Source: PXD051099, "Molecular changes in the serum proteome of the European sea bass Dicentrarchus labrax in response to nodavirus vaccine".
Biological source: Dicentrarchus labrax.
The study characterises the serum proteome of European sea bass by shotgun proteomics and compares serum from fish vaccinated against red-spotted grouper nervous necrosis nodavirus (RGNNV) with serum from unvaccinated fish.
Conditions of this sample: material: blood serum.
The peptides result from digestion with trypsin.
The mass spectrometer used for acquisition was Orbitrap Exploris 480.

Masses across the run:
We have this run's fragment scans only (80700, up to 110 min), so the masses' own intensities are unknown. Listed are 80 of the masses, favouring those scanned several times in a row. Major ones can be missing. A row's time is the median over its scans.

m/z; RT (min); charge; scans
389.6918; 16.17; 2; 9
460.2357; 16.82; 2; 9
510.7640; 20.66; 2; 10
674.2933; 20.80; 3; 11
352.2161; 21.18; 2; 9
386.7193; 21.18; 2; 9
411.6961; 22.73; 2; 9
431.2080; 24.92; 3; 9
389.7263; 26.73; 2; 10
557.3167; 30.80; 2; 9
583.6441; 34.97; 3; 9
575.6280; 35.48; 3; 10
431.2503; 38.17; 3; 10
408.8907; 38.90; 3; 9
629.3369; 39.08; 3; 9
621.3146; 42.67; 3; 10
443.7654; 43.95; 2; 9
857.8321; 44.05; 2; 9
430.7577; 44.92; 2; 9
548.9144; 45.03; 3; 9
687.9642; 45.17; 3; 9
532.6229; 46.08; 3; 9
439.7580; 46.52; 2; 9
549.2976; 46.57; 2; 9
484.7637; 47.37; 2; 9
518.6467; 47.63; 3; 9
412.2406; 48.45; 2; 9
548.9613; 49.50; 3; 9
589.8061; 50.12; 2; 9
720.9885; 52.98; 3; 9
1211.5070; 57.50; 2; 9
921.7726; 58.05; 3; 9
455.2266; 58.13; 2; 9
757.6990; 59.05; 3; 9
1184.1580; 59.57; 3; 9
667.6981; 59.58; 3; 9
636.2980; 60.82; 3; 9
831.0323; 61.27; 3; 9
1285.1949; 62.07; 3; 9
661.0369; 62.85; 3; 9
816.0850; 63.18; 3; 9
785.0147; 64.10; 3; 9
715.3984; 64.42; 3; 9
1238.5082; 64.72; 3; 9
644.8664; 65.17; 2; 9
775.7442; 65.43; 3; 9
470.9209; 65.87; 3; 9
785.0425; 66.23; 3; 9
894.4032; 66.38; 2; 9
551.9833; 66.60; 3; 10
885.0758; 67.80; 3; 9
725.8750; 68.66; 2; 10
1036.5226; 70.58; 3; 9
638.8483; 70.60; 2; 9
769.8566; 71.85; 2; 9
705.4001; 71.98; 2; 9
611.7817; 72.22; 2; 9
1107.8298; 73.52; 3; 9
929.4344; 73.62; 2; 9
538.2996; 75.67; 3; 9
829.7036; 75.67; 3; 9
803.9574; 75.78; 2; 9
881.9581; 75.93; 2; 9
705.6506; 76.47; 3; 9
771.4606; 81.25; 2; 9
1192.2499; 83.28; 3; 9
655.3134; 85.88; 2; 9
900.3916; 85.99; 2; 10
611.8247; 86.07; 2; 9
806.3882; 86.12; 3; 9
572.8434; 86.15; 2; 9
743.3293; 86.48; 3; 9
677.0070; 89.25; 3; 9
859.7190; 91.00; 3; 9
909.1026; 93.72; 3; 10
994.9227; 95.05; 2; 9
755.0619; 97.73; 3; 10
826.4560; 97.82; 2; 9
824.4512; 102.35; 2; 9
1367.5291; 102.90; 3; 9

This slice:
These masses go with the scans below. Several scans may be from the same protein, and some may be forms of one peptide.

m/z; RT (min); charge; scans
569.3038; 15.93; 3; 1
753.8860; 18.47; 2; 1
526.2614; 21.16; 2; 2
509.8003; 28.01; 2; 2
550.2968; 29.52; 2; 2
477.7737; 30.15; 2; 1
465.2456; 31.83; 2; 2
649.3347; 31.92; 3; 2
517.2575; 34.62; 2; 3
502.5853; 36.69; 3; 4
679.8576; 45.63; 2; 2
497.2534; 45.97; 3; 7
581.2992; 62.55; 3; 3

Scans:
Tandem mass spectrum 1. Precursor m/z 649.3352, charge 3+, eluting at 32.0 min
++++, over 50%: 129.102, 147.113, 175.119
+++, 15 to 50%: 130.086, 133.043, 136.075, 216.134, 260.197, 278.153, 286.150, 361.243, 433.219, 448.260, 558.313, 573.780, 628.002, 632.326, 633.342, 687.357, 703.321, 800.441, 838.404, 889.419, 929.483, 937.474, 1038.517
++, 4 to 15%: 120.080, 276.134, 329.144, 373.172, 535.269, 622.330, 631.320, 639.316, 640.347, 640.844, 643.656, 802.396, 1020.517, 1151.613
Ions assigned:
y1	175.119
y4	558.313
y5	687.357
y6	800.441
y7	929.483
b6	703.321
b8	889.419
b10²⁺	573.780
b6-CH4SO	639.316
prec-CH4SO³⁺	628.002
prec-NH3³⁺	643.656
imm F	120.080
Assignment: VANRM[Oxidation]DVSKEIEFHVR 99%
Source protein: Inter-alpha-trypsin inhibitor heavy chain 3b, tandem duplicate 1 (LOC127372346, A0A8P4KPX1)

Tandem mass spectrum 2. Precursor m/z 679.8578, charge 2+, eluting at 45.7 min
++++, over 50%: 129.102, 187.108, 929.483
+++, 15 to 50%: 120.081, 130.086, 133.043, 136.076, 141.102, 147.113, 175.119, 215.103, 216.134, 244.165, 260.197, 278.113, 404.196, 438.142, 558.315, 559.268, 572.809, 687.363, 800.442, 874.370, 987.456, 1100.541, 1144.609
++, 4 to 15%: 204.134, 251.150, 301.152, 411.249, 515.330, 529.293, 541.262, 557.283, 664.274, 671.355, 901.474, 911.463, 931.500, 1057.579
Relative to scan 1, this peptide measures about 587.28 Da lighter. The peaks in common include scan 1's y1, y4, y5, y6 and y7.
Ions assigned:
y1	175.119
y3	411.249
y4	558.315
y5	687.363
y6	800.442
y7	929.483
y8	1057.579
y8²⁺	529.293
y9	1144.609
y9²⁺	572.809
b2	215.103
b5	559.268
b5-H2O	541.262
a2	187.108
internal SK	216.134
imm F	120.081
Assignment: DVSKEIEFHVR 99%
Source protein: Inter-alpha-trypsin inhibitor heavy chain 3b, tandem duplicate 1 (LOC127372346, A0A8P4KPX1)

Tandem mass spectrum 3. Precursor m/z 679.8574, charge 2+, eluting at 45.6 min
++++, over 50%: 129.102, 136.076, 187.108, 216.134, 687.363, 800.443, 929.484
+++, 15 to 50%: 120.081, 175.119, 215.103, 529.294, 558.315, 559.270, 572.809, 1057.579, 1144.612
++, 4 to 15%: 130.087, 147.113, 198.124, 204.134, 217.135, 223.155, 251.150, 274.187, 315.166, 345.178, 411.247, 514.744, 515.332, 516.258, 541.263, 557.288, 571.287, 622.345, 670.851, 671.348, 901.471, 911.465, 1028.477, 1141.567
Same precursor as scan 2 and at about the same time. Shared peaks include that scan's y4, y5, y6, y7, y8, y8²⁺, y9 and y9²⁺.
Ions assigned:
y1	175.119
y2	274.187
y3	411.247
y4	558.315
y5	687.363
y6	800.443
y7	929.484
y8	1057.579
y8²⁺	529.294
y9	1144.612
y9²⁺	572.809
y10²⁺	622.345
b2	215.103
b5	559.270
b5-H2O	541.263
a2	187.108
prec-H2O²⁺	670.851
prec-NH3²⁺	671.348
internal SK-H2O	198.124
internal SK	216.134
internal SKE	345.178
imm F	120.081
Assignment: DVSKEIEFHVR 99%
Source protein: Inter-alpha-trypsin inhibitor heavy chain 3b, tandem duplicate 1 (LOC127372346, A0A8P4KPX1)

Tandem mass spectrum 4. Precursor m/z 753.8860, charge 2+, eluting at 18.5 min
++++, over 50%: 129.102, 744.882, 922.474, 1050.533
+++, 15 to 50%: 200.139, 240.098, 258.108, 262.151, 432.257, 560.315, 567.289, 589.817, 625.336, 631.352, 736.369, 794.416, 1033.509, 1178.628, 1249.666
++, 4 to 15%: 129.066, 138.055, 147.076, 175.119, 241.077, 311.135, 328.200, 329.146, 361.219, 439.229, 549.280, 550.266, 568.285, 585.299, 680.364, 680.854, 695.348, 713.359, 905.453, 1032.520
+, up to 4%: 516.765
Ions assigned:
y1	175.119
y2	262.151
y3	361.219
y4	432.257
y5	560.315
y6	631.352
y7	794.416
y8	922.474
y9	1050.533
y10	1178.628
y10²⁺	589.817
y11	1249.666
y11²⁺	625.336
b2	258.108
b3	329.146
b5	585.299
b6	713.359
y8-NH3	905.453
y9-H2O	1032.520
y9-NH3	1033.509
y9-H2O²⁺	516.765
y12-H2O²⁺	680.364
y12-NH3²⁺	680.854
b2-H2O	240.098
b3-H2O	311.135
b4-H2O	439.229
b5-H2O	567.289
b6-H2O	695.348
prec-H2O²⁺	744.882
internal AK	200.139
internal QAK	328.200
Assignment: EQAKQQYAQAVSR 99%
Source protein: Inter-alpha-trypsin inhibitor heavy chain 3b, tandem duplicate 1 (LOC127372346, A0A8P4KPX1)

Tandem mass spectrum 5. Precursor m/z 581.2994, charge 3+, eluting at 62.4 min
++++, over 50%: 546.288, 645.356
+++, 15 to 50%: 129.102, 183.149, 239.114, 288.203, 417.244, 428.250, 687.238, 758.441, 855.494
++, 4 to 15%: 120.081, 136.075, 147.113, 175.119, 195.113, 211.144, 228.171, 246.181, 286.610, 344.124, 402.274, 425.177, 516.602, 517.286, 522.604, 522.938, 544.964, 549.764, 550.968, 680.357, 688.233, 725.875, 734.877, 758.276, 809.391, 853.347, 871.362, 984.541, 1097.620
Ions assigned:
y1	147.113
y2	246.181
y4	402.274
y6	680.357
y7	809.391
y1-H2O	129.102
y2-H2O	228.171
imm F	120.081
imm Y	136.075
Assignment: FKMLIDGQEYDGVVK 90%
Source protein: Inter-alpha-trypsin inhibitor heavy chain 3b, tandem duplicate 1 (LOC127372346, A0A8P4KPX1)

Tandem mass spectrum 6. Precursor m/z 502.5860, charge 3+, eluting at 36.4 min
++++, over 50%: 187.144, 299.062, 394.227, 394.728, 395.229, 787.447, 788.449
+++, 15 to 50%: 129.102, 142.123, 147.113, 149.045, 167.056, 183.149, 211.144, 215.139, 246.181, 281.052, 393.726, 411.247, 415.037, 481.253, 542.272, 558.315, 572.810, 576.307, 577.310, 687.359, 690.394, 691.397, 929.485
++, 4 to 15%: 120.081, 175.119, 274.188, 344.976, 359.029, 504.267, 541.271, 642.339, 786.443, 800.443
Against scan 1, the neutral mass is about 440.25 Da lighter. The peaks in common include scan 1's y1, y4, y5, y6 and y7.
Ions assigned:
y1	175.119
y2	274.188
y3	411.247
y4	558.315
y5	687.359
y6	800.443
y7	929.485
y9²⁺	572.810
prec-CH4SO³⁺	481.253
imm F	120.081
Assignment: M[Oxidation]DVSKEIEFHVR 99%
Source protein: Inter-alpha-trypsin inhibitor heavy chain 3b, tandem duplicate 1 (LOC127372346, A0A8P4KPX1)

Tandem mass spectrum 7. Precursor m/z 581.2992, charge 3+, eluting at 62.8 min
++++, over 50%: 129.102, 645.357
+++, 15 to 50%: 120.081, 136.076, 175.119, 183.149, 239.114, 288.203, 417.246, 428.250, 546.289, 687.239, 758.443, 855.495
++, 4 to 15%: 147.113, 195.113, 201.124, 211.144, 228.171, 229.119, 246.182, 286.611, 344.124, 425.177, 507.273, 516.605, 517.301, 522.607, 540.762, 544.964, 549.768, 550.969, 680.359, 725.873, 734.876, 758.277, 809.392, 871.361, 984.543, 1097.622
Same precursor as scan 5 and at about the same time. The peaks in common include that scan's y1, y2, y6 and y7.
Ions assigned:
y1	147.113
y2	246.182
y5	517.301
y6	680.359
y7	809.392
y1-H2O	129.102
y2-H2O	228.171
imm F	120.081
imm Y	136.076
Assignment: FKMLIDGQEYDGVVK 90%
Source protein: Inter-alpha-trypsin inhibitor heavy chain 3b, tandem duplicate 1 (LOC127372346, A0A8P4KPX1)

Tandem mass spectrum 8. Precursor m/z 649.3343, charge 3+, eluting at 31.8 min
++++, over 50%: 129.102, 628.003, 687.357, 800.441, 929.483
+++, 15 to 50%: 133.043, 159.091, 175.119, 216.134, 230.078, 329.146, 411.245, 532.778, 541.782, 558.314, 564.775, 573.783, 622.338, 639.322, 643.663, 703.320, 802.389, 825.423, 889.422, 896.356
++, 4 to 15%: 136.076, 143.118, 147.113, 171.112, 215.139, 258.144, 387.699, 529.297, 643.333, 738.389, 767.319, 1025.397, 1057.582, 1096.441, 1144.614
Same precursor as scan 1 and at about the same time. Recurring here: that scan's b6, b8, b10²⁺, y1, y4, y5, y6 and y7.
Ions assigned:
y1	175.119
y3	411.245
y4	558.314
y5	687.357
y6	800.441
y7	929.483
y8	1057.582
y8²⁺	529.297
y9	1144.614
y10²⁺	622.338
b2	171.112
b6	703.320
b7	802.389
b8	889.422
b10²⁺	573.783
b6-CH4SO	639.322
b7-CH4SO	738.389
b8-CH4SO	825.423
b10-H2O²⁺	564.775
a2	143.118
prec-CH4SO³⁺	628.003
prec-H2O³⁺	643.333
prec-NH3³⁺	643.663
internal SK	216.134
internal KE	258.144
Assignment: VANRM[Oxidation]DVSKEIEFHVR 99%
Source protein: Inter-alpha-trypsin inhibitor heavy chain 3b, tandem duplicate 1 (LOC127372346, A0A8P4KPX1)

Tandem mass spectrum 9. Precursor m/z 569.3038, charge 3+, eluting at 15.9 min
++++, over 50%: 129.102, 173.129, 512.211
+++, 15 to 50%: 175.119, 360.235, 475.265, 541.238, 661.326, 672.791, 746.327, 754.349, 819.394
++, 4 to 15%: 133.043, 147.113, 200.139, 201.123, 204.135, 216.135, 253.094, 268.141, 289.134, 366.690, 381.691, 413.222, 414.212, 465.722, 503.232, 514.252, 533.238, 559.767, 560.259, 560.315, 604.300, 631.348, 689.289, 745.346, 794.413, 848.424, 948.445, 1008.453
Against scan 4, this peptide measures about 199.13 Da heavier. Recurring here: scan 4's y1, y5, y6 and y7.
Ions assigned:
y1	175.119
y5	560.315
y6	631.348
y7	794.413
b2	200.139
Assignment: AKEQAKQQYAQAVSR 90%
Source protein: Inter-alpha-trypsin inhibitor heavy chain 3b, tandem duplicate 1 (LOC127372346, A0A8P4KPX1)

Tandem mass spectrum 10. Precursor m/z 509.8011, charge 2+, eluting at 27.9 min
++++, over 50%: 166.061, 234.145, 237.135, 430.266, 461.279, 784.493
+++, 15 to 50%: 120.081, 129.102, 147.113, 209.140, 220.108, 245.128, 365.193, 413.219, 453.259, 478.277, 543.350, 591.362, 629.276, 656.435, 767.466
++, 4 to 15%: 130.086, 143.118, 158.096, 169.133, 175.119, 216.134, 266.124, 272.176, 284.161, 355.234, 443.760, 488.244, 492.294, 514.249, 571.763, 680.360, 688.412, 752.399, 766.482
Ions assigned:
y1	147.113
y2	234.145
y6	680.360
y8²⁺	453.259
y1-H2O	129.102
y1-NH3	130.086
y2-H2O	216.134
imm F	120.081
Assignment: IPKN[Deamidated]AFISK 90%
Source protein: Inter-alpha-trypsin inhibitor heavy chain 3b, tandem duplicate 1 (LOC127372346, A0A8P4KPX1)

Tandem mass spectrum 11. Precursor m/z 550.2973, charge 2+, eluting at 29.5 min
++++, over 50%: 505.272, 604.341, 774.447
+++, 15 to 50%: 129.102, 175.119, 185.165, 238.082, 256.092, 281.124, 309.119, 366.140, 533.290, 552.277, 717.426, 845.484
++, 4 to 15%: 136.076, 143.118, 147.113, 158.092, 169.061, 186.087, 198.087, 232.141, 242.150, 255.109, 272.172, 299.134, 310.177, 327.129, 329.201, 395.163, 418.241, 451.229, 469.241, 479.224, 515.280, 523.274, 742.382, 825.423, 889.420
Ions assigned:
y1	175.119
y2	232.141
y4	418.241
y5	505.272
y6	604.341
y7	717.426
y8	774.447
y9	845.484
b2	186.087
b3	255.109
b2-NH3	169.061
b3-NH3	238.082
b4-NH3	309.119
b5-NH3	366.140
b6-NH3	479.224
a2	158.092
internal QS[Dehydrated]	198.087
internal AGL	242.150
Assignment: GQS[Dehydrated]AGLVSSVGR 60%; else QGS[Dehydrated]AGLVSSVGR 30%
Source protein: Inter-alpha-trypsin inhibitor heavy chain 3b, tandem duplicate 1 (LOC127372346, A0A8P4KPX1), if the peptide is right

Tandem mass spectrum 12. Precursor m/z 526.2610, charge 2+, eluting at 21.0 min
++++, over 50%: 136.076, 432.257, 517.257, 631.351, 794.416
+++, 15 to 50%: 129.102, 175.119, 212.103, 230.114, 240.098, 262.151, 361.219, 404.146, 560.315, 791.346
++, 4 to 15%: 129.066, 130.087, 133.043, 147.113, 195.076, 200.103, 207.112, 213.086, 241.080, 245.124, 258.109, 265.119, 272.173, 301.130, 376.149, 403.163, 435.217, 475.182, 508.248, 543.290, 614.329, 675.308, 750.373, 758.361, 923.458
Compared with scan 4, this peptide measures about 455.25 Da lighter. The peaks in common include that scan's y1, y2, y3, y4, y5, y6 and y7. Moved by the same mass: that scan's b6 to 258.109 (b2 here).
Ions assigned:
y1	175.119
y2	262.151
y3	361.219
y4	432.257
y5	560.315
y6	631.351
y7	794.416
y8	923.458
b2	258.109
y2-NH3	245.124
y5-NH3	543.290
y6-NH3	614.329
b2-H2O	240.098
b2-NH3	241.080
b3-H2O	403.163
b3-NH3	404.146
b4-NH3	475.182
a2	230.114
prec-H2O²⁺	517.257
internal AQ	200.103
imm Y	136.076
Assignment: QQ[Deamidated]YAQAVSR 99%
Source protein: Inter-alpha-trypsin inhibitor heavy chain 3b, tandem duplicate 1 (LOC127372346, A0A8P4KPX1)

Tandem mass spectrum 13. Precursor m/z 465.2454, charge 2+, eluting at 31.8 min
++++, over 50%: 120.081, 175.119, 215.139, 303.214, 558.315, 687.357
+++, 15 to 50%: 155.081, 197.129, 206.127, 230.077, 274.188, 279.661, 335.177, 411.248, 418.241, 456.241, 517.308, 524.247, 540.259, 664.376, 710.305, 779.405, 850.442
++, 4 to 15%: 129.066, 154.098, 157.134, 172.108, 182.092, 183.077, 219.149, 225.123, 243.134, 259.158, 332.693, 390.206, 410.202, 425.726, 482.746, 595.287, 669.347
Against scan 3, the neutral mass is about 429.22 Da lighter. The peaks in common include scan 3's y1, y2, y3, y4 and y5.
Ions assigned:
y1	175.119
y2	274.188
y3	411.248
y4	558.315
y4²⁺	279.661
y5	687.357
b2	243.134
y5-H2O	669.347
y5-H2O²⁺	335.177
b2-H2O	225.123
a2	215.139
prec-H2O²⁺	456.241
imm F	120.081
Assignment: EIEFHVR 99%
Source protein: Inter-alpha-trypsin inhibitor heavy chain 3b, tandem duplicate 1 (LOC127372346, A0A8P4KPX1)
Likely also present: QAIDNADFVDKR, 3+, precursor 464.57. Ions: y2 303.214, y3 418.241, y4 517.308, y5 664.376, y6 779.405, y7 850.442

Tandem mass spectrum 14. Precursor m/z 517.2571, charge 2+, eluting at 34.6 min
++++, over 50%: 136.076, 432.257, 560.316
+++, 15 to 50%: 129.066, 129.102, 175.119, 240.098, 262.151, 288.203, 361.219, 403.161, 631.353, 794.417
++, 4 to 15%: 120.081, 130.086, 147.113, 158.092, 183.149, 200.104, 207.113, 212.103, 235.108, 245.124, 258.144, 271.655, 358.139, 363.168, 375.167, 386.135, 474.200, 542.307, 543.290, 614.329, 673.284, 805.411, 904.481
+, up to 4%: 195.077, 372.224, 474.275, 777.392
Against scan 12, this peptide measures about 18.01 Da lighter. The peaks in common include scan 12's y1, y2, y3, y4, y5, y6 and y7. Moved by the same mass: scan 12's b2 to 240.098.
Ions assigned:
y1	175.119
y2	262.151
y3	361.219
y4	432.257
y5	560.316
y6	631.353
y7	794.417
b2	240.098
b3	403.161
b4	474.200
y1-NH3	158.092
y2-NH3	245.124
y5-H2O	542.307
y5-NH3	543.290
y5-H2O²⁺	271.655
y6-NH3	614.329
y7-NH3	777.392
b3-NH3	386.135
a2	212.103
a3	375.167
internal AQ	200.104
internal YA-CO	207.113
internal YA	235.108
internal AVS	258.144
internal QYA	363.168
imm Y	136.076
Assignment: [Gln->pyro-Glu]-QQYAQAVSR 99%
Source protein: Inter-alpha-trypsin inhibitor heavy chain 3b, tandem duplicate 1 (LOC127372346, A0A8P4KPX1)

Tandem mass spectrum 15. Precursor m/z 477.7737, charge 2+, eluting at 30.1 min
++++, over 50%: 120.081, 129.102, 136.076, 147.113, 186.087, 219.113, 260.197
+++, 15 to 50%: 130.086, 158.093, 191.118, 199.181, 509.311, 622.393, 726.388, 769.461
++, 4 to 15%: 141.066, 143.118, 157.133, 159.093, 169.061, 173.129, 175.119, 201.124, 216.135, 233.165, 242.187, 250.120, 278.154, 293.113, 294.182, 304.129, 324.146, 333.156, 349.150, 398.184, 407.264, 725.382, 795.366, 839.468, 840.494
Ions assigned:
y1	147.113
y2	294.182
y4	509.311
y5	622.393
y6	769.461
y7	840.494
b2	186.087
b3	333.156
y1-H2O	129.102
y1-NH3	130.086
b2-NH3	169.061
a2	158.093
internal IS-CO	173.129
internal AF-CO	191.118
internal IS	201.124
internal SK	216.135
internal AF	219.113
imm F	120.081
Assignment: NAFISKFK 99%
Source protein: Inter-alpha-trypsin inhibitor heavy chain 3b, tandem duplicate 1 (LOC127372346, A0A8P4KPX1)

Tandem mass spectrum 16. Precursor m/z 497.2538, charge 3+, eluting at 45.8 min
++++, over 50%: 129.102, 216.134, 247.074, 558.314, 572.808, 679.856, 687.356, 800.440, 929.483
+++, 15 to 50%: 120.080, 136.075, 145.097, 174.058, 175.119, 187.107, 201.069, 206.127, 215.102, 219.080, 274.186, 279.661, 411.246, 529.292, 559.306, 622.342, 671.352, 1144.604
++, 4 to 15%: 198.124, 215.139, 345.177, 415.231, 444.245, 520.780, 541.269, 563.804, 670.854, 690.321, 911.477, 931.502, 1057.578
Compared with scan 6, this peptide measures about 16.00 Da lighter. Shared peaks include scan 6's y1, y2, y3, y4, y5, y6, y7 and y9²⁺.
Ions assigned:
y1	175.119
y2	274.186
y3	411.246
y3²⁺	206.127
y4	558.314
y4²⁺	279.661
y5	687.356
y6	800.440
y7	929.483
y8	1057.578
y8²⁺	529.292
y9	1144.604
y9²⁺	572.808
y10²⁺	622.342
y10³⁺	415.231
y11²⁺	679.856
b2	247.074
y7-H2O	911.477
y8-NH3²⁺	520.780
y9-H2O²⁺	563.804
y11-H2O²⁺	670.854
a2	219.080
internal VS	187.107
internal SK-H2O	198.124
internal DV	215.102
internal SK	216.134
internal SKE	345.177
internal VSKE	444.245
imm F	120.080
y11-H2O²⁺ 13C	671.352
Assignment: MDVSKEIEFHVR 99%
Source protein: Inter-alpha-trypsin inhibitor heavy chain 3b, tandem duplicate 1 (LOC127372346, A0A8P4KPX1)

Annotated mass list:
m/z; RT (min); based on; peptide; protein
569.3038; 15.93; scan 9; AKEQAKQQYAQAVSR; Inter-alpha-trypsin inhibitor heavy chain 3b, tandem duplicate 1 (A0A8P4KPX1)
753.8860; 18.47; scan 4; EQAKQQYAQAVSR; Inter-alpha-trypsin inhibitor heavy chain 3b, tandem duplicate 1 (A0A8P4KPX1)
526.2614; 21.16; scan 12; QQ[Deamidated]YAQAVSR; Inter-alpha-trypsin inhibitor heavy chain 3b, tandem duplicate 1 (A0A8P4KPX1)
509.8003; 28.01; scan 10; IPKN[Deamidated]AFISK; Inter-alpha-trypsin inhibitor heavy chain 3b, tandem duplicate 1 (A0A8P4KPX1)
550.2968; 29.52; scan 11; GQS[Dehydrated]AGLVSSVGR (uncertain); Inter-alpha-trypsin inhibitor heavy chain 3b, tandem duplicate 1 (A0A8P4KPX1), if the peptide is right
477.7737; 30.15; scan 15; NAFISKFK; Inter-alpha-trypsin inhibitor heavy chain 3b, tandem duplicate 1 (A0A8P4KPX1)
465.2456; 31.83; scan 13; EIEFHVR; Inter-alpha-trypsin inhibitor heavy chain 3b, tandem duplicate 1 (A0A8P4KPX1)
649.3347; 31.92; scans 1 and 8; VANRM[Oxidation]DVSKEIEFHVR; Inter-alpha-trypsin inhibitor heavy chain 3b, tandem duplicate 1 (A0A8P4KPX1)
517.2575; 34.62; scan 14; [Gln->pyro-Glu]-QQYAQAVSR; Inter-alpha-trypsin inhibitor heavy chain 3b, tandem duplicate 1 (A0A8P4KPX1)
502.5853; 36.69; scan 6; M[Oxidation]DVSKEIEFHVR; Inter-alpha-trypsin inhibitor heavy chain 3b, tandem duplicate 1 (A0A8P4KPX1)
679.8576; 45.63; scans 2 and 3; DVSKEIEFHVR; Inter-alpha-trypsin inhibitor heavy chain 3b, tandem duplicate 1 (A0A8P4KPX1)
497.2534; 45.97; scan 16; MDVSKEIEFHVR; Inter-alpha-trypsin inhibitor heavy chain 3b, tandem duplicate 1 (A0A8P4KPX1)
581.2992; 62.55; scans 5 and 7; FKMLIDGQEYDGVVK; Inter-alpha-trypsin inhibitor heavy chain 3b, tandem duplicate 1 (A0A8P4KPX1)

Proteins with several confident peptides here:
- Scans 1, 2, 3, 4, 5, 6, 7, 8, 9, 10, 12, 13, 14, 15 and 16: 10 peptides of Inter-alpha-trypsin inhibitor heavy chain 3b, tandem duplicate 1 (LOC127372346, A0A8P4KPX1). These scans cover residues 51-105 of its 919 residues. Scan 11 may belong here too.